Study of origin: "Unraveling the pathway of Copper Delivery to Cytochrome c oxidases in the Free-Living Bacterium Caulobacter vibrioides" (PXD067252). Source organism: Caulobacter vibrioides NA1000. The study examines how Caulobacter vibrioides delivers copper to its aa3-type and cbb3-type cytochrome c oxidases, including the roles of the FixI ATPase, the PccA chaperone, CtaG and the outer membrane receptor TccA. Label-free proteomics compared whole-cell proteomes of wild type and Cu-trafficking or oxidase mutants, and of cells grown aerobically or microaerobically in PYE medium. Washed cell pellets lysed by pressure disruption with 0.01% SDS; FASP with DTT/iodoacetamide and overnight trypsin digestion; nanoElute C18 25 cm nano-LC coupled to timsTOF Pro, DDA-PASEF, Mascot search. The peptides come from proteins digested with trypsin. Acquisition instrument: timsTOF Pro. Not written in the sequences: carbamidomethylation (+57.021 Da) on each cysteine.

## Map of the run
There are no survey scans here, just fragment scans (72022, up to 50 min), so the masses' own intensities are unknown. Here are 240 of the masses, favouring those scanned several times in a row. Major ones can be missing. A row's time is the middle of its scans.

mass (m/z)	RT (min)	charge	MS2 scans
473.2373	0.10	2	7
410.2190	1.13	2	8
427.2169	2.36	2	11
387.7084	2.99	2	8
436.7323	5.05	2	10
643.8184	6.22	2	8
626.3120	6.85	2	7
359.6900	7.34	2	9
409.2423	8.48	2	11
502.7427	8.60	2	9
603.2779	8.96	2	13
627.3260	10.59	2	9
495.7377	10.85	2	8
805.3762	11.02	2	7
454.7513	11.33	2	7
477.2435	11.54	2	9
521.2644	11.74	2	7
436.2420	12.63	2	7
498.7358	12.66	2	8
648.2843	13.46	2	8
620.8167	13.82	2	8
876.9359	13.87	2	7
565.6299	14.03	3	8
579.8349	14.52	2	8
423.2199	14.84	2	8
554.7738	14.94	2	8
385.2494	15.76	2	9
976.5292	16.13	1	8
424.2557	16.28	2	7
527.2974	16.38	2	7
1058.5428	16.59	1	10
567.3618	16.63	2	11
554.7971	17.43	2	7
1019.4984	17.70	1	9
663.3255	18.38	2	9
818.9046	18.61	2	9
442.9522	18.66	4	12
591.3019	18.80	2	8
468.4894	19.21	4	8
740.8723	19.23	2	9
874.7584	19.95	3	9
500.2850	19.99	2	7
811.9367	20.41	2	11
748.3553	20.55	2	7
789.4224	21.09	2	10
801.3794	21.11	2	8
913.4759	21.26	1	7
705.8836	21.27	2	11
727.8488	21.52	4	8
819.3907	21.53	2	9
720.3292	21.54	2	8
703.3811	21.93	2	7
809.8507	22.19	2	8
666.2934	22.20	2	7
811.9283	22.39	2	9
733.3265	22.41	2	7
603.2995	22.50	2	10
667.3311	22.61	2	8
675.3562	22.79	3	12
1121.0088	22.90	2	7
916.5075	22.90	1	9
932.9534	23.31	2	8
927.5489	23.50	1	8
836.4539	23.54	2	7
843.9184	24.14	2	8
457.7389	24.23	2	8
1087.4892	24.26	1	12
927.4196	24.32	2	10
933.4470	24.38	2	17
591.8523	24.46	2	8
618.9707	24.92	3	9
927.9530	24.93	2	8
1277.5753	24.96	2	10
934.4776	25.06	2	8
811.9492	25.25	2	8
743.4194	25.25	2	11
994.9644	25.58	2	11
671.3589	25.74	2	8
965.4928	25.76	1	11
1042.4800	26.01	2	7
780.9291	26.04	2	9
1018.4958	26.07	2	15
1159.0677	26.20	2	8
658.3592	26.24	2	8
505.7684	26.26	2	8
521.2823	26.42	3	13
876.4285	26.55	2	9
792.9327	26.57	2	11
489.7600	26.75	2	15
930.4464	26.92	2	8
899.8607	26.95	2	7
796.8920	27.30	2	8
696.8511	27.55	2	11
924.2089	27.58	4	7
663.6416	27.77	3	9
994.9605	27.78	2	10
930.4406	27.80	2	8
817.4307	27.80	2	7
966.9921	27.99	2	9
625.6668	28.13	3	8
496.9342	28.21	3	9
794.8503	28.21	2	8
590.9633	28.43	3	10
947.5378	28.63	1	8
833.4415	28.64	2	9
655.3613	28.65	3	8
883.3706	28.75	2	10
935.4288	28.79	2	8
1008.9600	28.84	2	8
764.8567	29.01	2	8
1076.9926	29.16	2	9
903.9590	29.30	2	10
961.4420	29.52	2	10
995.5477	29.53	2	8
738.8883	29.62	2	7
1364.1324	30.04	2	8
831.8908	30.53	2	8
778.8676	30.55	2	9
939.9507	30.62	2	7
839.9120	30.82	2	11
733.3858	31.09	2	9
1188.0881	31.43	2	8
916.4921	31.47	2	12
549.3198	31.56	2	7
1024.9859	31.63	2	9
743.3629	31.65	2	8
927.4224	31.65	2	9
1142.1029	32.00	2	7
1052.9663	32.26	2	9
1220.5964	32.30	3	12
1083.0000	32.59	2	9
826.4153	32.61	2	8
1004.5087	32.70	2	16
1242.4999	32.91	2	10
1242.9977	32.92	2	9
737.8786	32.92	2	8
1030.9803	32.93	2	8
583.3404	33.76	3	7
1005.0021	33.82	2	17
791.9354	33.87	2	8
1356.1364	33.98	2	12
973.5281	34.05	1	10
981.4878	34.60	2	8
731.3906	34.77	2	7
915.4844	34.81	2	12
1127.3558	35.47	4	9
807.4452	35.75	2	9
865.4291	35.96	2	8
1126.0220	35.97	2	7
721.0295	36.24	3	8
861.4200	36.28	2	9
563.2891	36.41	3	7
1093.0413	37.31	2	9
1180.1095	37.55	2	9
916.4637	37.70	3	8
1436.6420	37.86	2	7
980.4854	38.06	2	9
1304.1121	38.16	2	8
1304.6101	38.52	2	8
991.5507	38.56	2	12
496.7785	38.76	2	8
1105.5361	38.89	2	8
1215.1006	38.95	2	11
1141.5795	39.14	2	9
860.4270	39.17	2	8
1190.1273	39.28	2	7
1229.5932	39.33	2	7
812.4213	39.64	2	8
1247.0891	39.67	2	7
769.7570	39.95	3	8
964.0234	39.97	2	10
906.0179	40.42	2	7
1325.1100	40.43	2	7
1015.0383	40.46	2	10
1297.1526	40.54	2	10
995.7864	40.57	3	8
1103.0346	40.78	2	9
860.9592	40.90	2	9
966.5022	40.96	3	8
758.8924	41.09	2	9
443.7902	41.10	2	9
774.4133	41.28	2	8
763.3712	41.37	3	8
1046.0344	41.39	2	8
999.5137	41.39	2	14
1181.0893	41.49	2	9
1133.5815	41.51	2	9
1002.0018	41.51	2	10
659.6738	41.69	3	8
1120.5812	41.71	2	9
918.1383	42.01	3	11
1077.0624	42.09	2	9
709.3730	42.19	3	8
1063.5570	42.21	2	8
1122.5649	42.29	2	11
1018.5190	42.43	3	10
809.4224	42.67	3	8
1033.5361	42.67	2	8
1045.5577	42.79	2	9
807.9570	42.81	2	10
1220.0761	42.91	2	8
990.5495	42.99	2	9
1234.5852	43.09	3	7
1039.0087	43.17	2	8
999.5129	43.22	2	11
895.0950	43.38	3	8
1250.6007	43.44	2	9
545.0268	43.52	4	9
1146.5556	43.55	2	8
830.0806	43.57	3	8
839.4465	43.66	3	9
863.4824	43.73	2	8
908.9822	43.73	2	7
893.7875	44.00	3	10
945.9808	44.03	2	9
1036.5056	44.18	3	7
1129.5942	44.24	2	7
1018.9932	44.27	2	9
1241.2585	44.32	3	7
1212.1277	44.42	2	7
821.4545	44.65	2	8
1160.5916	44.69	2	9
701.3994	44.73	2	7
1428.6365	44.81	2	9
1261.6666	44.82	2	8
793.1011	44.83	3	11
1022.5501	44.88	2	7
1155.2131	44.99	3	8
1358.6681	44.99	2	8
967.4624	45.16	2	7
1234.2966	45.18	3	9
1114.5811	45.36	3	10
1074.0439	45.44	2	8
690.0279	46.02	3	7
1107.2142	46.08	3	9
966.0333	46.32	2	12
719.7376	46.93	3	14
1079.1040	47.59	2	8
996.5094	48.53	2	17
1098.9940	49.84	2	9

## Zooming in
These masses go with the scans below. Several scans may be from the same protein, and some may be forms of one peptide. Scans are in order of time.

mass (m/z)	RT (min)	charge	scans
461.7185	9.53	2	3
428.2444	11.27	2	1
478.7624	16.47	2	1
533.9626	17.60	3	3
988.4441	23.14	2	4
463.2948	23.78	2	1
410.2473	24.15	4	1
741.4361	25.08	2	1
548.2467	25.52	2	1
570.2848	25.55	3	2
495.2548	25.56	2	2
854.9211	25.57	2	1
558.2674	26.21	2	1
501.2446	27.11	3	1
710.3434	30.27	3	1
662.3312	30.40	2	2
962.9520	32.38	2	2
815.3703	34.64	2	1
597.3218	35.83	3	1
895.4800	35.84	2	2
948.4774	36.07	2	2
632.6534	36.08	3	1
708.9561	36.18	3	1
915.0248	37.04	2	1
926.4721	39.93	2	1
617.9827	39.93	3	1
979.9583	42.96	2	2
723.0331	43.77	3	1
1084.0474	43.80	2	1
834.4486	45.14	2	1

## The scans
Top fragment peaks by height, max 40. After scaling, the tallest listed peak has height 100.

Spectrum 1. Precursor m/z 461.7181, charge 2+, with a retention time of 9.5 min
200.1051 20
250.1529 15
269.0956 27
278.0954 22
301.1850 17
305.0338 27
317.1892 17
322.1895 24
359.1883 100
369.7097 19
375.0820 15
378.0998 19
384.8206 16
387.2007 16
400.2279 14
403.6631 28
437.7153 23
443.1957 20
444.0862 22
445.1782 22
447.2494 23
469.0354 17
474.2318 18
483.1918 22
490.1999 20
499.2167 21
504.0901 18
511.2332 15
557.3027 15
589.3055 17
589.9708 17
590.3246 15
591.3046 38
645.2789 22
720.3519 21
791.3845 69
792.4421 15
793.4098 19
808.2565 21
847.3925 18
Peak labels: 447.2494 -> y4, 591.3046 -> y6, 720.3519 -> y7, 791.3845 -> y8, 359.1883 -> y3-NH3, 387.2007 -> y8-H2O^2+
Suggested sequence: MAEGSAQTK
P(correct): 99%
From: UvrABC system protein C (uvrC, Q9A4F3)

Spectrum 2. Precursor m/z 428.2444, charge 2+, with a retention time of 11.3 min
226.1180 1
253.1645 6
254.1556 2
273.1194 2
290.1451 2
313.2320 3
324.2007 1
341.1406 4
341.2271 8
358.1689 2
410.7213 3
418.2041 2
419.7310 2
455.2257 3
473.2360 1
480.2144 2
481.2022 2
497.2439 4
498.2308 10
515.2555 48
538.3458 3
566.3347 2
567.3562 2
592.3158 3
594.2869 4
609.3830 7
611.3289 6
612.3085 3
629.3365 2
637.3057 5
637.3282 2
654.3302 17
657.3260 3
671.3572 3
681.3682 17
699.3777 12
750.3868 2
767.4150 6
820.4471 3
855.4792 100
Peak labels: 290.1451 -> y2, 418.2041 -> y3, 515.2555 -> y4, 671.3572 -> y5, 341.2271 -> b3, 566.3347 -> b5, 681.3682 -> b6, 273.1194 -> y2-NH3, 497.2439 -> y4-H2O, 498.2308 -> y4-NH3, 654.3302 -> y5-NH3, 767.4150 -> y6-NH3, 324.2007 -> b3-NH3, 313.2320 -> a3, 538.3458 -> a5, 419.7310 -> parent-NH3^2+, 855.4792 -> parent, 226.1180 -> PQ internal
Suggested sequence: ALRPQDR
P(correct): 99%
From: Pyruvate dehydrogenase E1 component (CCNA_01263, A0A0H3C7Q0)

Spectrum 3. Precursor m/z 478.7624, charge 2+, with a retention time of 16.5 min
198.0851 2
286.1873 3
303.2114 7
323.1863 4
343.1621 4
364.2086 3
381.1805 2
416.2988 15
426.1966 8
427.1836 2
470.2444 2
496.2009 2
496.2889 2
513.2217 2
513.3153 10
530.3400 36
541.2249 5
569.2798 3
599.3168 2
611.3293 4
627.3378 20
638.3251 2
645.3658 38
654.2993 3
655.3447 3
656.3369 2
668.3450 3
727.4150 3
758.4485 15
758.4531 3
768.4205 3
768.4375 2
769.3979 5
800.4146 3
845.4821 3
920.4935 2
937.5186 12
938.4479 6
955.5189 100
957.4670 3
Peak labels: 303.2114 -> y2, 416.2988 -> y3, 530.3400 -> y4, 645.3658 -> y5, 323.1863 -> y5^2+, 758.4531 -> y6, 845.4821 -> y7, 427.1836 -> b4, 541.2249 -> b5, 654.2993 -> b6, 286.1873 -> y2-NH3, 513.3153 -> y4-NH3, 470.2444 -> parent-NH3^2+, 343.1621 -> LDN internal
Suggested sequence: (pyro)-QSLDNLKR
P(correct): 99%
From: Pyruvate dehydrogenase E1 component (CCNA_01263, A0A0H3C7Q0)

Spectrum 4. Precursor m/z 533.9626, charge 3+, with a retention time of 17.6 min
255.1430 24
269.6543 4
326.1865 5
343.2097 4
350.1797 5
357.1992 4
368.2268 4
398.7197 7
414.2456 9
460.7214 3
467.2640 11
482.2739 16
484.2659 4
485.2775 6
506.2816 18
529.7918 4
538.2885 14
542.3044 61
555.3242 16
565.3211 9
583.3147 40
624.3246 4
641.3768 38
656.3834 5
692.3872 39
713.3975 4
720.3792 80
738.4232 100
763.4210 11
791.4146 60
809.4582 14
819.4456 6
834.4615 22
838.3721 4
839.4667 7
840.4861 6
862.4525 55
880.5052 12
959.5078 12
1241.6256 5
Peak labels: 343.2097 -> y3, 414.2456 -> y4, 485.2775 -> y5, 542.3044 -> y6, 641.3768 -> y7, 738.4232 -> y8, 809.4582 -> y9, 880.5052 -> y10, 624.3246 -> y13^2+, 482.2739 -> b4, 583.3147 -> b5, 720.3792 -> b6, 791.4146 -> b7, 862.4525 -> b8, 959.5078 -> b9, 529.7918 -> b10^2+, 713.3975 -> b15^2+, 255.1430 -> y2-NH3, 326.1865 -> y3-NH3, 555.3242 -> a5, 692.3872 -> a6, 763.4210 -> a7, 834.4615 -> a8, 467.2640 -> PVGAAA internal
Suggested sequence: RPVETHAAPVGAAAPR
P(correct): 99%
From: LytTr DNA-binding domain protein (CCNA_00333, A0A0H3C5M7)

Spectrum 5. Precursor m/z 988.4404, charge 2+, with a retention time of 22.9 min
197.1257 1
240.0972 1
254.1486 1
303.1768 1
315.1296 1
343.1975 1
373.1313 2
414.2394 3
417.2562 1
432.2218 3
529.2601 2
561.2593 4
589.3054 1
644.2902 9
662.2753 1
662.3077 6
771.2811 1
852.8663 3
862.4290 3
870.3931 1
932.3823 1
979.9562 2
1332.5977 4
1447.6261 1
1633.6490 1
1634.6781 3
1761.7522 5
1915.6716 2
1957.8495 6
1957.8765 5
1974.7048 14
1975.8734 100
Peak labels: 303.1768 -> y2, 432.2218 -> y3, 561.2593 -> y4, 662.3077 -> y5, 862.4290 -> y7, 1332.5977 -> y11, 1447.6261 -> y12, 852.8663 -> y15^2+, 1761.7522 -> y16, 343.1975 -> b4, 414.2394 -> b5, 529.2601 -> b6, 644.2902 -> b7, 870.3931 -> b9, 197.1257 -> b2-H2O, 254.1486 -> b3-H2O, 1975.8734 -> parent, 315.1296 -> GAAD internal
Suggested sequence: ITGAADDPEDETVTEEQR
P(correct): 99%
From: UvrABC system protein C (uvrC, Q9A4F3)

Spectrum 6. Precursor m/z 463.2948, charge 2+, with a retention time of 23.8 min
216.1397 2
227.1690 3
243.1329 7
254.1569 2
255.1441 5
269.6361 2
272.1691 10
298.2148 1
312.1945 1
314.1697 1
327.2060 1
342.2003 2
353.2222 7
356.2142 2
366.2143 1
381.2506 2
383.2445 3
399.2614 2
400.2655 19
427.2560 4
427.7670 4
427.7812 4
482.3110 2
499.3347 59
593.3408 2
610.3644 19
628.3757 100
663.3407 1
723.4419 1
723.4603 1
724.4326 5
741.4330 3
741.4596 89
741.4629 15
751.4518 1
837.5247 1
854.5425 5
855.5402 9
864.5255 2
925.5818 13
Peak labels: 272.1691 -> y2, 400.2655 -> y3, 499.3347 -> y4, 628.3757 -> y5, 741.4629 -> y6, 854.5425 -> y7, 427.7812 -> y7^2+, 298.2148 -> b3, 427.2560 -> b4, 255.1441 -> y2-NH3, 383.2445 -> y3-NH3, 482.3110 -> y4-NH3, 610.3644 -> y5-H2O, 723.4603 -> y6-H2O, 724.4326 -> y6-NH3, 837.5247 -> y7-NH3, 399.2614 -> a4, 925.5818 -> parent, 243.1329 -> LE internal, 342.2003 -> LEV internal
Suggested sequence: ALLEVKPR
P(correct): 99%
From: UPF0324 membrane protein CC_0425 (CC_0425, Q9AB09)

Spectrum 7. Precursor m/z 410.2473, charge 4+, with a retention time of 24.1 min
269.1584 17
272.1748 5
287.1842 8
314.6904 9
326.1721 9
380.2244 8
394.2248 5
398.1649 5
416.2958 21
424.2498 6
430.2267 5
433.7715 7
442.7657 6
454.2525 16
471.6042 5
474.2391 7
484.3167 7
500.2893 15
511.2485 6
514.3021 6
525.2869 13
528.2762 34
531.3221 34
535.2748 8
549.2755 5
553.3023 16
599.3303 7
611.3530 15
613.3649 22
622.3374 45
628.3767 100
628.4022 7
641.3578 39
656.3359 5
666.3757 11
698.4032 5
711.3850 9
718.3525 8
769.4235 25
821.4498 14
Peak labels: 416.2958 -> y3, 531.3221 -> y4, 628.3767 -> y5, 314.6904 -> y5^2+, 442.7657 -> y8^2+, 641.3578 -> b5, 611.3530 -> y5-NH3, 613.3649 -> a5, 326.1721 -> PDL internal, 528.2762 -> LREE internal
Suggested sequence: LLREEIAGKPDLKR
P(correct): 90%
From: DUF3089 domain-containing protein (CCNA_01500, A0A0H3C6S2)

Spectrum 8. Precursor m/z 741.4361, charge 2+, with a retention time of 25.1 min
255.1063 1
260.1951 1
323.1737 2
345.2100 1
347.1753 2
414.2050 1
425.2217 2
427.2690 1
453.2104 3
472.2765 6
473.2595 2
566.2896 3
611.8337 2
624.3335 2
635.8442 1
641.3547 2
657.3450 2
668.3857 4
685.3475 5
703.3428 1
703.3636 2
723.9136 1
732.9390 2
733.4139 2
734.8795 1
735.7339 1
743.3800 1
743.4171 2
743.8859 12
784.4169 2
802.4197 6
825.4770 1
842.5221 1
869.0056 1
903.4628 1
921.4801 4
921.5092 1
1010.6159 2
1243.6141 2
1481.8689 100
Compared with scan 7, the neutral mass is about 156.10 Da lighter. The peaks in common include scan 7's b5. Shifted by that mass: scan 7's y3 to 260.1951 (y2 here), y5 to 472.2765 (y4 here).
Peak labels: 260.1951 -> y2, 472.2765 -> y4, 641.3547 -> b5, 825.4770 -> b7, 1010.6159 -> b9, 611.8337 -> b11^2+, 668.3857 -> b12^2+, 624.3335 -> b5-NH3, 732.9390 -> parent-NH3^2+
Suggested sequence: LLREEIAGKPDLK
P(correct): 90%
From: DUF3089 domain-containing protein (CCNA_01500, A0A0H3C6S2)

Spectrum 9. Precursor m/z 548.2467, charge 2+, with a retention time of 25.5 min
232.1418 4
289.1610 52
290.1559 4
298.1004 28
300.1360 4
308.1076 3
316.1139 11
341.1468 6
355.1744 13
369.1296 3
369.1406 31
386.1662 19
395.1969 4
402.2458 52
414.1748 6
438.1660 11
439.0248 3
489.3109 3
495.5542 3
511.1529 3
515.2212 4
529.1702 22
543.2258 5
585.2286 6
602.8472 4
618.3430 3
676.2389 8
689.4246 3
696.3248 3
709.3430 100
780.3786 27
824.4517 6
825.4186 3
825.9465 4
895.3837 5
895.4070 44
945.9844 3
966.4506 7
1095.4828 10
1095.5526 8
Peak labels: 232.1418 -> y2, 289.1610 -> y3, 402.2458 -> y4, 709.3430 -> y6, 355.1744 -> y6^2+, 780.3786 -> y7, 895.4070 -> y8, 966.4506 -> y9, 316.1139 -> b3, 298.1004 -> b3-H2O, 369.1406 -> b4-H2O, 529.1702 -> b5-H2O, 676.2389 -> b6-H2O, 1095.4828 -> parent, 308.1076 -> CF internal
Suggested sequence: EADACFIGGR
P(correct): 99%
From: Alkanesulfonate monooxygenase (CCNA_01227, A0A0H3C8Y1)

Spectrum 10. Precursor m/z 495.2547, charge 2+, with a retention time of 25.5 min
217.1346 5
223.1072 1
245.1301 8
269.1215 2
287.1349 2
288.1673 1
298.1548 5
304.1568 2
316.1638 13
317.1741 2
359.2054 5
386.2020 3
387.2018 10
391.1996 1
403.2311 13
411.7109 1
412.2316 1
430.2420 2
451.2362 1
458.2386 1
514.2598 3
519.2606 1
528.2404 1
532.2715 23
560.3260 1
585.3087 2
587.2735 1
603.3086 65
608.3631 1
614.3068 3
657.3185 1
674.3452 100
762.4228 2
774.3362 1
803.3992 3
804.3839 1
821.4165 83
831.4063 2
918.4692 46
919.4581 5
Peak labels: 304.1568 -> y2, 403.2311 -> y3, 532.2715 -> y4, 603.3086 -> y5, 674.3452 -> y6, 821.4165 -> y7, 918.4692 -> y8, 316.1638 -> b3, 387.2018 -> b4, 458.2386 -> b5, 587.2735 -> b6, 287.1349 -> y2-NH3, 386.2020 -> y3-NH3, 514.2598 -> y4-H2O, 585.3087 -> y5-H2O, 657.3185 -> y6-NH3, 803.3992 -> y7-H2O, 804.3839 -> y7-NH3, 298.1548 -> b3-H2O, 288.1673 -> a3, 359.2054 -> a4, 430.2420 -> a5, 217.1346 -> PF-CO internal, 245.1301 -> PF internal
Suggested sequence: APFAAEVER
P(correct): 99%
From: Pyruvate dehydrogenase E1 component (CCNA_01263, A0A0H3C7Q0)

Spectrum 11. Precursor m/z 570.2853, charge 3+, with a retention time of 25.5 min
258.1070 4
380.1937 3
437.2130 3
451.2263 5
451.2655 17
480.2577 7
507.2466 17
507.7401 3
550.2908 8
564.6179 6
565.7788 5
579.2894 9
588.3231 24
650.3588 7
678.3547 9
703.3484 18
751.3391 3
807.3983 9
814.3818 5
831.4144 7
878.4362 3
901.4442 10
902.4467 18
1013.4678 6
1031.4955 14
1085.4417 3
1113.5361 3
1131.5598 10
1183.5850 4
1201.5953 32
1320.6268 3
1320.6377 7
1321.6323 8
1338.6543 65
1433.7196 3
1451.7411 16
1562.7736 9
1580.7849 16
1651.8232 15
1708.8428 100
Peak labels: 451.2655 -> y3, 588.3231 -> y4, 703.3484 -> y5, 831.4144 -> y6, 902.4467 -> y7, 1031.4955 -> y8, 565.7788 -> y9^2+, 1201.5953 -> y10, 1338.6543 -> y11, 1451.7411 -> y12, 1580.7849 -> y13, 1651.8232 -> y14, 258.1070 -> b3, 579.2894 -> b6, 678.3547 -> b7, 807.3983 -> b8, 878.4362 -> b9, 814.3818 -> y6-NH3, 1013.4678 -> y8-H2O, 507.2466 -> y8-H2O^2+, 507.7401 -> y8-NH3^2+, 1113.5361 -> y9-NH3, 1183.5850 -> y10-H2O, 1320.6377 -> y11-H2O, 1321.6323 -> y11-NH3, 1433.7196 -> y12-H2O, 1562.7736 -> y13-H2O, 650.3588 -> a7, 564.6179 -> parent-NH3^3+, 1708.8428 -> parent, 380.1937 -> ELH internal, 437.2130 -> HAVE internal, 451.2263 -> AELH internal
Suggested sequence: GAELHAVEAQDHYLR
P(correct): 99%
From: LytTr DNA-binding domain protein (CCNA_00333, A0A0H3C5M7)

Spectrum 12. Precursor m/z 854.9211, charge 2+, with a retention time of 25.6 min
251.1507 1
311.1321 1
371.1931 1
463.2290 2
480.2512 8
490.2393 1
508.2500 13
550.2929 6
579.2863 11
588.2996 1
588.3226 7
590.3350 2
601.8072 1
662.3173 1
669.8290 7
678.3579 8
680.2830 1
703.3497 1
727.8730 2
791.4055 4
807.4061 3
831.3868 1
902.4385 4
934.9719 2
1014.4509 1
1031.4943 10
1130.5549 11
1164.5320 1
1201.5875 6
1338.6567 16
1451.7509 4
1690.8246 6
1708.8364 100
Same neutral mass as scan 11, in a different charge state and at about the same time. Recurring here: scan 11's b8, y4, y5, y7, y8, y10, y11 and y12.
Peak labels: 588.3226 -> y4, 703.3497 -> y5, 902.4385 -> y7, 1031.4943 -> y8, 1130.5549 -> y9, 1201.5875 -> y10, 1338.6567 -> y11, 669.8290 -> y11^2+, 1451.7509 -> y12, 371.1931 -> b4, 508.2500 -> b5, 579.2863 -> b6, 678.3579 -> b7, 807.4061 -> b8, 1014.4509 -> y8-NH3, 490.2393 -> b5-H2O, 1708.8364 -> parent, 251.1507 -> LH internal
Suggested sequence: GAELHAVEAQDHYLR
P(correct): 99%
From: LytTr DNA-binding domain protein (CCNA_00333, A0A0H3C5M7)

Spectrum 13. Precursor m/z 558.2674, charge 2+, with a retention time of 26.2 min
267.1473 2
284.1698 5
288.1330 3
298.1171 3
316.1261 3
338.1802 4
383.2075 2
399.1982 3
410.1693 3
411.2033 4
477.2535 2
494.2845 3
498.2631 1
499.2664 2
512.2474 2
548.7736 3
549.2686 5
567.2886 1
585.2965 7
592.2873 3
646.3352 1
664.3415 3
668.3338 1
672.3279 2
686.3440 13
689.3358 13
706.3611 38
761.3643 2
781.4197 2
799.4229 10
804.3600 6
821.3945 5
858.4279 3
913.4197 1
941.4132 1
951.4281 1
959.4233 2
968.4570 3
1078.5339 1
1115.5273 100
Peak labels: 338.1802 -> y2, 494.2845 -> y3, 706.3611 -> y5, 821.3945 -> y6, 411.2033 -> y6^2+, 968.4570 -> y7, 410.1693 -> b3, 941.4132 -> b7, 477.2535 -> y3-NH3, 592.2873 -> y4-NH3, 689.3358 -> y5-NH3, 804.3600 -> y6-NH3, 951.4281 -> y7-NH3, 267.1473 -> a2, 913.4197 -> a7, 549.2686 -> parent-H2O^2+, 1115.5273 -> parent
Suggested sequence: FFDPDRYR
P(correct): 99%
From: Proline iminopeptidase (CCNA_01567, A0A0H3C8E6)
Likely also present: EWLTSVDHK, 2+, precursor 557.78. Ions: 284.1698 -> y2, 316.1261 -> b2, 399.1982 -> y3, 498.2631 -> y4, 585.2965 -> y5, 686.3440 -> y6

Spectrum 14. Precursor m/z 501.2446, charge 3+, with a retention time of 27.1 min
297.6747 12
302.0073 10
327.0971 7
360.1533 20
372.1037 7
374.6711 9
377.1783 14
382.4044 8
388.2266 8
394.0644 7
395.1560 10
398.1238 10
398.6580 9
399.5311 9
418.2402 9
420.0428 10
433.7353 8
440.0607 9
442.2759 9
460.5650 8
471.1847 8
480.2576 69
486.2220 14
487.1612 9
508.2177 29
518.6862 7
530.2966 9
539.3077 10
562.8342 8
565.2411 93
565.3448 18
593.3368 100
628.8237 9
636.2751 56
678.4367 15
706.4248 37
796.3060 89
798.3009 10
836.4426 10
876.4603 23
Peak labels: 377.1783 -> y3, 508.2177 -> y4, 565.2411 -> y5, 636.2751 -> y6, 796.3060 -> y7, 398.6580 -> y7^2+, 480.2576 -> b4, 593.3368 -> b5, 706.4248 -> b6, 433.7353 -> b7^2+, 360.1533 -> y3-NH3, 565.3448 -> a5
Suggested sequence: PRPELICAGMSDR
P(correct): 99%
From: Alkanesulfonate monooxygenase (CCNA_01227, A0A0H3C8Y1)

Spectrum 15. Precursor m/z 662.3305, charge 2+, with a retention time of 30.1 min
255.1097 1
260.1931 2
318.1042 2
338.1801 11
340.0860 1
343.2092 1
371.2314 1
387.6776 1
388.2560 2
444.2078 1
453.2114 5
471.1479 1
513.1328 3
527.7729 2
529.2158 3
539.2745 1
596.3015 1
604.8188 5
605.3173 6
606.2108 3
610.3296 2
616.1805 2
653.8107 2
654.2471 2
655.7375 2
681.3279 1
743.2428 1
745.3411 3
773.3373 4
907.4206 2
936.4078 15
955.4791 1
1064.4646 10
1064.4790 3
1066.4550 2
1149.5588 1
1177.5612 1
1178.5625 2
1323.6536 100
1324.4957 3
Peak labels: 260.1931 -> y2, 388.2560 -> y3, 955.4791 -> y7, 604.8188 -> y9^2+, 529.2158 -> b4, 773.3373 -> b6, 936.4078 -> b7, 1064.4646 -> b8, 1177.5612 -> b9, 371.2314 -> y3-NH3, 596.3015 -> y9-NH3^2+, 255.1097 -> b2-NH3, 1149.5588 -> a9, 653.8107 -> parent-NH3^2+, 1323.6536 -> parent, 605.3173 -> y9^2+ iso1
Suggested sequence: DRPCMLYQIK
P(correct): 99%
From: UvrABC system protein C (uvrC, Q9A4F3)

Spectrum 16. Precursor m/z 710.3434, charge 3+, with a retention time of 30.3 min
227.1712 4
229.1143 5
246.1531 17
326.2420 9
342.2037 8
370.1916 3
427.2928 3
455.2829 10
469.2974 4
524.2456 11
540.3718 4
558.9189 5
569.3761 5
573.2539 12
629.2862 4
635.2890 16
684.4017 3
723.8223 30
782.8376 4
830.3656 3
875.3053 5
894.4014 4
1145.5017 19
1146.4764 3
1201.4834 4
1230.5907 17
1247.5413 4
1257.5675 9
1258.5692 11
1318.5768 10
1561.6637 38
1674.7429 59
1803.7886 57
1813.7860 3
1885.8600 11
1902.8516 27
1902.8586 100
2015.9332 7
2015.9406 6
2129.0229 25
Peak labels: 246.1531 -> y2, 524.2456 -> y4, 1247.5413 -> y10, 1318.5768 -> y11, 723.8223 -> y13^2+, 1561.6637 -> y14, 1674.7429 -> y15, 1803.7886 -> y16, 1902.8586 -> y17, 2015.9406 -> y18, 326.2420 -> b3, 455.2829 -> b4, 427.2928 -> a4, 2129.0229 -> parent, 342.2037 -> IVE internal
Suggested sequence: LIVELDGAAHEGREDYDAR
P(correct): 99%
From: Very-short-patch-repair endonuclease (CCNA_00426, A0A0H3C4M6)

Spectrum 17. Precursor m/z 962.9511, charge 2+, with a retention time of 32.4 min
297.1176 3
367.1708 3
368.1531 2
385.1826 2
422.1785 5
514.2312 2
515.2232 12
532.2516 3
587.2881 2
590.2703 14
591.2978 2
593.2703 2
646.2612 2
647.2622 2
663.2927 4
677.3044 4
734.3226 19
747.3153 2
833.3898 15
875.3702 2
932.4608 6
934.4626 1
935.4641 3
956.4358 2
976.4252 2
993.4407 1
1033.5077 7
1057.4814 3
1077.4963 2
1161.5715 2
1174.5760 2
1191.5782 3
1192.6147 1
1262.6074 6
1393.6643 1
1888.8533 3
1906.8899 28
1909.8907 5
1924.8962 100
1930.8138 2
Peak labels: 422.1785 -> y3, 590.2703 -> y5, 677.3044 -> y6, 734.3226 -> y7, 833.3898 -> y8, 932.4608 -> y9, 1033.5077 -> y10, 1161.5715 -> y11, 1262.6074 -> y12, 1393.6643 -> y13, 385.1826 -> b4, 532.2516 -> b5, 663.2927 -> b6, 993.4407 -> b9, 1191.5782 -> b11, 297.1176 -> b3-NH3, 367.1708 -> b4-H2O, 368.1531 -> b4-NH3, 514.2312 -> b5-H2O, 515.2232 -> b5-NH3, 646.2612 -> b6-NH3, 747.3153 -> b7-NH3, 875.3702 -> b8-NH3, 976.4252 -> b9-NH3, 1924.8962 -> parent
Suggested sequence: QQGAFMTQTVVGSPASCR
P(correct): 99%
From: Alkanesulfonate monooxygenase (CCNA_01227, A0A0H3C8Y1)

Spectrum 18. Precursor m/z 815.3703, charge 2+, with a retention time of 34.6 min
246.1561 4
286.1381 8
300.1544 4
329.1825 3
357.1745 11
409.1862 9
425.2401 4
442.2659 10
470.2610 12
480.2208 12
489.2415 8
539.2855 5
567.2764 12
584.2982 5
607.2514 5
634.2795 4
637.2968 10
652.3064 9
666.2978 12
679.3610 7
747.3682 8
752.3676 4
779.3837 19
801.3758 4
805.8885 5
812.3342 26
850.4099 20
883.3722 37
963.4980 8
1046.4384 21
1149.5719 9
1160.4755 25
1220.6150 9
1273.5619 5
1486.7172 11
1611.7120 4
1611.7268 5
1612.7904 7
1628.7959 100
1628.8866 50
Peak labels: 246.1561 -> y2, 489.2415 -> y4, 652.3064 -> y5, 812.3342 -> y6, 883.3722 -> y7, 1046.4384 -> y8, 1160.4755 -> y9, 1273.5619 -> y10, 286.1381 -> b3, 357.1745 -> b4, 470.2610 -> b5, 584.2982 -> b6, 747.3682 -> b7, 567.2764 -> b6-NH3, 801.3758 -> b8-NH3, 329.1825 -> a4, 442.2659 -> a5, 300.1544 -> LDA internal
Suggested sequence: GLDALNYACYQDAR
P(correct): 99%
From: Pyruvate dehydrogenase E1 component (CCNA_01263, A0A0H3C7Q0)
Likely also present: AAHEAWLPGYMSAPK, 2+, precursor 814.90. Ions: 409.1862 -> b4, 480.2208 -> b5, 666.2978 -> b6, 779.3837 -> b7, 850.4099 -> y8, 963.4980 -> y9, 1149.5719 -> y10, 1220.6150 -> y11, 1486.7172 -> y13

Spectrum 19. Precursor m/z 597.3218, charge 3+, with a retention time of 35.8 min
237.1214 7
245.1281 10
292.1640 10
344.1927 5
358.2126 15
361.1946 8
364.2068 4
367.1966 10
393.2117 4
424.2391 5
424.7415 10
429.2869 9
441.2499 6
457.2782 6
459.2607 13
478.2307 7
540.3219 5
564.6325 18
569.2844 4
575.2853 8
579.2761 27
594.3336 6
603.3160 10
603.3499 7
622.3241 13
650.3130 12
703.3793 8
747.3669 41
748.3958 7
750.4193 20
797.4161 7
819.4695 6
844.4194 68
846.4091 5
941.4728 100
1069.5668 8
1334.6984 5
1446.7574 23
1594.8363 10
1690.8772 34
Peak labels: 367.1966 -> y3, 579.2761 -> y5, 650.3130 -> y6, 747.3669 -> y7, 844.4194 -> y8, 941.4728 -> y9, 1069.5668 -> y10, 1446.7574 -> y13, 797.4161 -> y14^2+, 1690.8772 -> y15, 344.1927 -> b3, 457.2782 -> b4, 540.3219 -> b5-H2O, 703.3793 -> b6-H2O, 429.2869 -> a4, 245.1281 -> PF internal, 292.1640 -> YK internal, 358.2126 -> PFL internal, 393.2117 -> TYK internal, 459.2607 -> PFLT internal, 478.2307 -> PPAPD internal, 575.2853 -> PPPAPD internal, 622.3241 -> PFLTY internal, 750.4193 -> PFLTYK internal
Suggested sequence: VPFLTYKPPPAPDYGK
P(correct): 99%
From: DUF3089 domain-containing protein (CCNA_01500, A0A0H3C6S2)

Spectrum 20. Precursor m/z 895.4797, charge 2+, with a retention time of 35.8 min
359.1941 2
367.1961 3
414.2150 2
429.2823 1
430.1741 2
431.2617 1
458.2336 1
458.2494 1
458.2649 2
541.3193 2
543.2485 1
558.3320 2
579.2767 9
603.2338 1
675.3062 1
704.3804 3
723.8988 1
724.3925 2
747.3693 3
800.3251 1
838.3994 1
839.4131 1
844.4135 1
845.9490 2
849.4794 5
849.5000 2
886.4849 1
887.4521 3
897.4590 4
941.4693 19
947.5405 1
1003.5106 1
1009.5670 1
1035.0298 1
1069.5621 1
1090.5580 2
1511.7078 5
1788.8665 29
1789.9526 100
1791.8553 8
The same neutral mass as scan 19, in a different charge state and at about the same time. Shared peaks include that scan's y3, y5, y7, y8, y9 and y10.
Peak labels: 367.1961 -> y3, 579.2767 -> y5, 747.3693 -> y7, 844.4135 -> y8, 941.4693 -> y9, 1069.5621 -> y10, 723.8988 -> y13^2+, 845.9490 -> y15^2+, 558.3320 -> b5, 849.4794 -> b7, 886.4849 -> parent-H2O^2+, 1789.9526 -> parent
Suggested sequence: VPFLTYKPPPAPDYGK
P(correct): 99%
From: DUF3089 domain-containing protein (CCNA_01500, A0A0H3C6S2)

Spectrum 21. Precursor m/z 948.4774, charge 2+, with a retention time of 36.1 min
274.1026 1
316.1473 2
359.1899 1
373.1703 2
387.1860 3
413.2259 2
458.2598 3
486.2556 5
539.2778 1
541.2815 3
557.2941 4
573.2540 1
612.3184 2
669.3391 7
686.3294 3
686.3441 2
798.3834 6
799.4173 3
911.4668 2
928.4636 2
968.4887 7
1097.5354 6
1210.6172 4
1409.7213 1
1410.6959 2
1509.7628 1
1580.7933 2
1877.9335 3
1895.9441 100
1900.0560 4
Peak labels: 413.2259 -> y3, 541.2815 -> y4, 612.3184 -> y5, 669.3391 -> y6, 798.3834 -> y7, 911.4668 -> y8, 968.4887 -> y9, 1097.5354 -> y10, 1210.6172 -> y11, 1410.6959 -> y13, 1509.7628 -> y14, 1580.7933 -> y15, 316.1473 -> b3, 387.1860 -> b4, 486.2556 -> b5, 557.2941 -> b6, 686.3294 -> b7, 799.4173 -> b8, 928.4636 -> b9, 539.2778 -> b6-H2O, 359.1899 -> a4, 458.2598 -> a5, 1895.9441 -> parent, 274.1026 -> SDA internal, 373.1703 -> SDAV internal
Suggested sequence: LSDAVAELEGIEGAQTHR
P(correct): 99%
From: LytTr DNA-binding domain protein (CCNA_00333, A0A0H3C5M7)

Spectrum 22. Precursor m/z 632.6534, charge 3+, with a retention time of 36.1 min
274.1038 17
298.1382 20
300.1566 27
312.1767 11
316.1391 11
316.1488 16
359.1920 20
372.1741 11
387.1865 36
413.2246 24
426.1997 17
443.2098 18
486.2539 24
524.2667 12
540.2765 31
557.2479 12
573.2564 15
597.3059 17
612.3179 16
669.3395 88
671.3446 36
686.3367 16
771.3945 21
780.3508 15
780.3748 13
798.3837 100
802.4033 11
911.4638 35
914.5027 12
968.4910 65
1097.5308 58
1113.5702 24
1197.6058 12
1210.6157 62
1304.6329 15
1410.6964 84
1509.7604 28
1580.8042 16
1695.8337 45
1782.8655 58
The same neutral mass as scan 21, at another charge and at about the same time. Shared peaks include scan 21's y7, y8, y9, y10, y11, y13, y14 and y15.
Peak labels: 312.1767 -> y2, 413.2246 -> y3, 612.3179 -> y5, 669.3395 -> y6, 798.3837 -> y7, 911.4638 -> y8, 968.4910 -> y9, 1097.5308 -> y10, 1210.6157 -> y11, 1410.6964 -> y13, 1509.7604 -> y14, 1580.8042 -> y15, 1695.8337 -> y16, 1782.8655 -> y17, 316.1488 -> b3, 387.1865 -> b4, 486.2539 -> b5, 686.3367 -> b7, 780.3748 -> y7-H2O, 597.3059 -> y11-NH3^2+, 298.1382 -> b3-H2O, 359.1920 -> a4, 274.1038 -> SDA internal, 300.1566 -> VAE internal, 372.1741 -> ELE internal, 443.2098 -> AELE internal
Suggested sequence: LSDAVAELEGIEGAQTHR
P(correct): 99%
From: LytTr DNA-binding domain protein (CCNA_00333, A0A0H3C5M7)

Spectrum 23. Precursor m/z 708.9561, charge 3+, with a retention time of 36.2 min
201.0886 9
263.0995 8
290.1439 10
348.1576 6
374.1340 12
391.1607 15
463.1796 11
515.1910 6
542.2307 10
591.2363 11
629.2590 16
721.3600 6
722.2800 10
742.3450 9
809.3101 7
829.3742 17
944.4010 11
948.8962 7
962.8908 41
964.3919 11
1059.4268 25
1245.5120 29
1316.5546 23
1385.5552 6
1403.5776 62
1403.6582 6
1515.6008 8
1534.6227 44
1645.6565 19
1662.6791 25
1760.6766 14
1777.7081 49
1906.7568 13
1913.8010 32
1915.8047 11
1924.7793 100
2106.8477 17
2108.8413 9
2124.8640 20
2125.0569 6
Peak labels: 290.1439 -> y2, 542.2307 -> y4, 629.2590 -> y5, 742.3450 -> y6, 829.3742 -> y7, 944.4010 -> y8, 1059.4268 -> y9, 1245.5120 -> y10, 1316.5546 -> y11, 1403.5776 -> y12, 1534.6227 -> y13, 1662.6791 -> y14, 1777.7081 -> y15, 1924.7793 -> y16, 962.8908 -> y16^2+, 201.0886 -> b2, 348.1576 -> b3, 463.1796 -> b4, 591.2363 -> b5, 722.2800 -> b6, 809.3101 -> b7, 1385.5552 -> y12-H2O, 1645.6565 -> y14-NH3, 1760.6766 -> y15-NH3, 1906.7568 -> y16-H2O, 2124.8640 -> parent, 391.1607 -> FDQ internal
Suggested sequence: AEFDQMSAWDDSLSHDDR
P(correct): 99%
From: Alkanesulfonate monooxygenase (CCNA_01227, A0A0H3C8Y1)

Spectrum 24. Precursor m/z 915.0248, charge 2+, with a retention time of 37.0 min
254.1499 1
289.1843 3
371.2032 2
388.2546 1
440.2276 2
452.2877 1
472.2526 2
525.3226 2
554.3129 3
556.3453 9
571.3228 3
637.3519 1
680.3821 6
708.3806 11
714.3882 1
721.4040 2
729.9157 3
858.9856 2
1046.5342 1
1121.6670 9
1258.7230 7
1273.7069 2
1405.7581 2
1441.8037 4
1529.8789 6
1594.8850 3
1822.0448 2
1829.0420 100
Peak labels: 289.1843 -> y3, 388.2546 -> y4, 556.3453 -> y6, 1121.6670 -> y11, 1258.7230 -> y12, 729.9157 -> y14^2+, 1529.8789 -> y15, 371.2032 -> b3, 472.2526 -> b4, 571.3228 -> b5, 708.3806 -> b6, 1273.7069 -> b11, 637.3519 -> b11^2+, 1441.8037 -> b13, 721.4040 -> b13^2+, 1594.8850 -> b15-NH3, 680.3821 -> a6, 1829.0420 -> parent, 452.2877 -> PLLQ internal
Suggested sequence: IWATVHPLLQNPAVAAK
P(correct): 99%
From: Alkanesulfonate monooxygenase (CCNA_01227, A0A0H3C8Y1)

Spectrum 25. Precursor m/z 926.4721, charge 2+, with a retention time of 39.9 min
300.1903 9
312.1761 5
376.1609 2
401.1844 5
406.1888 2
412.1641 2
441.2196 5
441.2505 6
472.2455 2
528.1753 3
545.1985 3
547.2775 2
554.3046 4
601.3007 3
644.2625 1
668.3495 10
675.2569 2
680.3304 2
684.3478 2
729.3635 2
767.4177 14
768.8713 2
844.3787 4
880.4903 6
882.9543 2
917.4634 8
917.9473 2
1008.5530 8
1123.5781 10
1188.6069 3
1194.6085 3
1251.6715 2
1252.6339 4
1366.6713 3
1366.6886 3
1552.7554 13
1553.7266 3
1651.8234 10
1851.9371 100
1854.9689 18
Peak labels: 312.1761 -> y2, 441.2196 -> y3, 554.3046 -> y4, 668.3495 -> y5, 767.4177 -> y6, 880.4903 -> y7, 1008.5530 -> y8, 1123.5781 -> y9, 1194.6085 -> y10, 1366.6713 -> y12, 1552.7554 -> y13, 1651.8234 -> y14, 882.9543 -> y15^2+, 300.1903 -> b3, 601.3007 -> b5, 729.3635 -> b7, 844.3787 -> b8, 917.4634 -> parent-H2O^2+, 917.9473 -> parent-NH3^2+, 1851.9371 -> parent, 401.1844 -> VWD internal
Suggested sequence: SLVWDGADQLVNLEHR
P(correct): 99%
From: DUF3089 domain-containing protein (CCNA_01500, A0A0H3C6S2)

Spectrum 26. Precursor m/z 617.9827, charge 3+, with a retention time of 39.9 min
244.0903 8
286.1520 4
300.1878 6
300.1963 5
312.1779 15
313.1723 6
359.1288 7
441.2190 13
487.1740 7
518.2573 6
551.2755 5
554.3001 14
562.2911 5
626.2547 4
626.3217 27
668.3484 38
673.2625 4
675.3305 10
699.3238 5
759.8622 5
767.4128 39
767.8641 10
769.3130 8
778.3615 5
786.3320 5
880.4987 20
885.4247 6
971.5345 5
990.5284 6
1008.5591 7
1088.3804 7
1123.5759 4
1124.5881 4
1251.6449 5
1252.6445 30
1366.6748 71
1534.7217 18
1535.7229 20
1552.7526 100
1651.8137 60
The same neutral mass as scan 25, at another charge and at about the same time. Shared peaks include that scan's y5, y6, y7, y8, y9, y12, y13 and y14.
Peak labels: 312.1779 -> y2, 441.2190 -> y3, 554.3001 -> y4, 668.3484 -> y5, 767.4128 -> y6, 880.4987 -> y7, 1008.5591 -> y8, 1123.5759 -> y9, 562.2911 -> y9^2+, 1251.6449 -> y11, 626.3217 -> y11^2+, 1366.6748 -> y12, 1552.7526 -> y13, 518.2573 -> y13^3+, 1651.8137 -> y14, 551.2755 -> y14^3+, 300.1878 -> b3, 990.5284 -> y8-H2O, 675.3305 -> y12-NH3^2+, 1534.7217 -> y13-H2O, 1535.7229 -> y13-NH3, 767.8641 -> y13-H2O^2+, 244.0903 -> DQ internal, 286.1520 -> VW internal, 1124.5881 -> y9 iso1
Suggested sequence: SLVWDGADQLVNLEHR
P(correct): 99%
From: DUF3089 domain-containing protein (CCNA_01500, A0A0H3C6S2)

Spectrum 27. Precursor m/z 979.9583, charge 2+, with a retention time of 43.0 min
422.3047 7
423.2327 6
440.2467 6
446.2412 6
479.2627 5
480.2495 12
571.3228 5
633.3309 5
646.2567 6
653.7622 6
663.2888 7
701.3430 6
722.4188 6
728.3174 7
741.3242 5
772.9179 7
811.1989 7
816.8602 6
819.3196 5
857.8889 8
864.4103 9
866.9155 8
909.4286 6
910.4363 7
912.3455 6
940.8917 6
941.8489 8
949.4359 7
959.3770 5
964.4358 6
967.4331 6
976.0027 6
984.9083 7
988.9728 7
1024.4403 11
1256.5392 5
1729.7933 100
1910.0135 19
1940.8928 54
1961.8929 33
Peak labels: 663.2888 -> y5, 909.4286 -> y7, 1024.4403 -> y8, 816.8602 -> y14^2+, 1729.7933 -> y15, 440.2467 -> b4, 864.4103 -> b8, 646.2567 -> y5-NH3, 479.2627 -> b5-H2O, 480.2495 -> b5-NH3
Suggested sequence: QTPIGGYFADFVCEQAR
P(correct): 90%
From: Very-short-patch-repair endonuclease (CCNA_00426, A0A0H3C4M6)

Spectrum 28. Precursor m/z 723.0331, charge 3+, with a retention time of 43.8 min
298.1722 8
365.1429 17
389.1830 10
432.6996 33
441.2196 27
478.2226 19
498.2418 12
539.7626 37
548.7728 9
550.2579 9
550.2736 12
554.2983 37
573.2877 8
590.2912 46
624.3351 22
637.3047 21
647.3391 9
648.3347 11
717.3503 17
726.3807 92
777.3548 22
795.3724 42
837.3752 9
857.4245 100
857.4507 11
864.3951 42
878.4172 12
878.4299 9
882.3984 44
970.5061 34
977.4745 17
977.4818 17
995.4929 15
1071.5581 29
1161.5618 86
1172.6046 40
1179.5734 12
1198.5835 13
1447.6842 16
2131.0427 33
Peak labels: 441.2196 -> y3, 554.2983 -> y4, 726.3807 -> y6, 857.4245 -> y7, 970.5061 -> y8, 1071.5581 -> y9, 1172.6046 -> y10, 977.4818 -> y18^2+, 550.2736 -> b6, 637.3047 -> b7, 795.3724 -> b9, 882.3984 -> b10, 995.4929 -> b11, 498.2418 -> b11^2+, 548.7728 -> b12^2+, 777.3548 -> b9-H2O, 389.1830 -> b9-H2O^2+, 864.3951 -> b10-H2O, 432.6996 -> b10-H2O^2+, 539.7626 -> b12-H2O^2+, 1179.5734 -> b13-H2O, 590.2912 -> b13-H2O^2+, 717.3503 -> parent-NH3^3+
Suggested sequence: VGGHQASSASLTTIMTALYMK
P(correct): 99%
From: Pyruvate dehydrogenase E1 component (CCNA_01263, A0A0H3C7Q0)

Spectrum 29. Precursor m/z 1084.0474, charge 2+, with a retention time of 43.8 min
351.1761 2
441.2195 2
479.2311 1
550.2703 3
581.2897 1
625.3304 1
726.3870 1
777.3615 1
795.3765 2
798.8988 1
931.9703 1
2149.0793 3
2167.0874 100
Same neutral mass as scan 28, in a different charge state and at about the same time. The peaks in common include that scan's b6, b9, y3 and y6.
Peak labels: 441.2195 -> y3, 625.3304 -> y5, 726.3870 -> y6, 351.1761 -> b4, 479.2311 -> b5, 550.2703 -> b6, 795.3765 -> b9, 777.3615 -> b9-H2O, 798.8988 -> b17-NH3^2+, 2167.0874 -> parent
Suggested sequence: VGGHQASSASLTTIMTALYMK
P(correct): 90%
From: Pyruvate dehydrogenase E1 component (CCNA_01263, A0A0H3C7Q0)

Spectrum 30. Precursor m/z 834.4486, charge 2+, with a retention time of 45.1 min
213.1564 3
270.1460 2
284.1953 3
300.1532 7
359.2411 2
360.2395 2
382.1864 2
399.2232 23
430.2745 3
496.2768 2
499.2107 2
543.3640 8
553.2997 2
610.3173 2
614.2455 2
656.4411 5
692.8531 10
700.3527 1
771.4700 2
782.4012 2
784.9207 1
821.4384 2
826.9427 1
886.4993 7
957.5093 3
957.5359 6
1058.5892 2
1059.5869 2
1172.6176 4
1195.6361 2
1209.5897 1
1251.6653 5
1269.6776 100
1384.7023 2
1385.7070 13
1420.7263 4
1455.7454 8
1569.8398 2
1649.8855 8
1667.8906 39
Peak labels: 359.2411 -> y3, 430.2745 -> y4, 543.3640 -> y5, 656.4411 -> y6, 771.4700 -> y7, 886.4993 -> y8, 957.5359 -> y9, 1058.5892 -> y10, 1172.6176 -> y12, 1269.6776 -> y13, 1384.7023 -> y14, 692.8531 -> y14^2+, 1455.7454 -> y15, 784.9207 -> y16^2+, 213.1564 -> b2, 284.1953 -> b3, 399.2232 -> b4, 496.2768 -> b5, 553.2997 -> b6, 610.3173 -> b7, 782.4012 -> b9, 1251.6653 -> y13-H2O, 1667.8906 -> parent, 300.1532 -> LAD internal, 499.2107 -> PGGTAD internal, 1059.5869 -> y10 iso1
Suggested sequence: VLADPGGTADDILAALR
P(correct): 99%
From: Very-short-patch-repair endonuclease (CCNA_00426, A0A0H3C4M6)

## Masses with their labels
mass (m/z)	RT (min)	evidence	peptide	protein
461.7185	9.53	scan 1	MAEGSAQTK	uvrC
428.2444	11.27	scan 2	ALRPQDR	Pyruvate dehydrogenase E1 component (A0A0H3C7Q0)
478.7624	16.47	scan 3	(pyro)-QSLDNLKR	Pyruvate dehydrogenase E1 component (A0A0H3C7Q0)
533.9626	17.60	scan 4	RPVETHAAPVGAAAPR	LytTr DNA-binding domain protein (A0A0H3C5M7)
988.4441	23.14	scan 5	ITGAADDPEDETVTEEQR	uvrC
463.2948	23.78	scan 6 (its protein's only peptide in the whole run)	ALLEVKPR	CC_0425 (rests on one peptide)
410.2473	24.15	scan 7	LLREEIAGKPDLKR	DUF3089 domain-containing protein (A0A0H3C6S2)
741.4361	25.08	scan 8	LLREEIAGKPDLK	DUF3089 domain-containing protein (A0A0H3C6S2)
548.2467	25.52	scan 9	EADACFIGGR	Alkanesulfonate monooxygenase (A0A0H3C8Y1)
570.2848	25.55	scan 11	GAELHAVEAQDHYLR	LytTr DNA-binding domain protein (A0A0H3C5M7)
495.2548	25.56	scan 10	APFAAEVER	Pyruvate dehydrogenase E1 component (A0A0H3C7Q0)
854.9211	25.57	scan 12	GAELHAVEAQDHYLR	LytTr DNA-binding domain protein (A0A0H3C5M7)
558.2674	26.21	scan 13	FFDPDRYR	Proline iminopeptidase (A0A0H3C8E6)
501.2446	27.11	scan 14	PRPELICAGMSDR	Alkanesulfonate monooxygenase (A0A0H3C8Y1)
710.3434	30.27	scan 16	LIVELDGAAHEGREDYDAR	Very-short-patch-repair endonuclease (A0A0H3C4M6)
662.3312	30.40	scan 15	DRPCMLYQIK	uvrC
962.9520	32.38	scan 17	QQGAFMTQTVVGSPASCR	Alkanesulfonate monooxygenase (A0A0H3C8Y1)
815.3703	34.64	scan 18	GLDALNYACYQDAR	Pyruvate dehydrogenase E1 component (A0A0H3C7Q0)
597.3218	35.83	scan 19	VPFLTYKPPPAPDYGK	DUF3089 domain-containing protein (A0A0H3C6S2)
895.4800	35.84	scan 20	VPFLTYKPPPAPDYGK	DUF3089 domain-containing protein (A0A0H3C6S2)
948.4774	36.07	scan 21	LSDAVAELEGIEGAQTHR	LytTr DNA-binding domain protein (A0A0H3C5M7)
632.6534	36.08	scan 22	LSDAVAELEGIEGAQTHR	LytTr DNA-binding domain protein (A0A0H3C5M7)
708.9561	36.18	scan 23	AEFDQMSAWDDSLSHDDR	Alkanesulfonate monooxygenase (A0A0H3C8Y1)
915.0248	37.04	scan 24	IWATVHPLLQNPAVAAK	Alkanesulfonate monooxygenase (A0A0H3C8Y1)
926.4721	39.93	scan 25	SLVWDGADQLVNLEHR	DUF3089 domain-containing protein (A0A0H3C6S2)
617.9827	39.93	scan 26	SLVWDGADQLVNLEHR	DUF3089 domain-containing protein (A0A0H3C6S2)
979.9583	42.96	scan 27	QTPIGGYFADFVCEQAR	Very-short-patch-repair endonuclease (A0A0H3C4M6)
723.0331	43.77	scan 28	VGGHQASSASLTTIMTALYMK	Pyruvate dehydrogenase E1 component (A0A0H3C7Q0)
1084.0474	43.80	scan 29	VGGHQASSASLTTIMTALYMK	Pyruvate dehydrogenase E1 component (A0A0H3C7Q0)
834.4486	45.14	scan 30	VLADPGGTADDILAALR	Very-short-patch-repair endonuclease (A0A0H3C4M6)

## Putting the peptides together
- Scans 1, 5 and 15: 3 peptides of UvrABC system protein C (uvrC, Q9A4F3). These scans cover residues 183-192, 306-323 and 395-403 of its 640 residues.
- Scans 2, 3, 10, 18, 28 and 29: 5 peptides of Pyruvate dehydrogenase E1 component (CCNA_01263, A0A0H3C7Q0). These scans cover residues 46-73, 94-101, 387-395 and 537-550 of its 784 residues.
- Scans 4, 11, 12, 21 and 22: 3 peptides of LytTr DNA-binding domain protein (CCNA_00333, A0A0H3C5M7). These scans cover residues 159-174, 185-199 and 213-230 of its 275 residues.
- Scans 7, 8, 19, 20, 25 and 26: 4 peptides of DUF3089 domain-containing protein (CCNA_01500, A0A0H3C6S2). These scans cover residues 43-58, 189-202 and 258-273 of its 384 residues.
- Scans 9, 14, 17, 23 and 24: 5 peptides of Alkanesulfonate monooxygenase (CCNA_01227, A0A0H3C8Y1). These scans cover residues 92-108, 132-149, 191-203, 211-220 and 296-313 of its 355 residues.
- Scans 16, 27 and 30: 3 peptides of Very-short-patch-repair endonuclease (CCNA_00426, A0A0H3C4M6). These scans cover residues 38-73 and 93-109 of its 114 residues.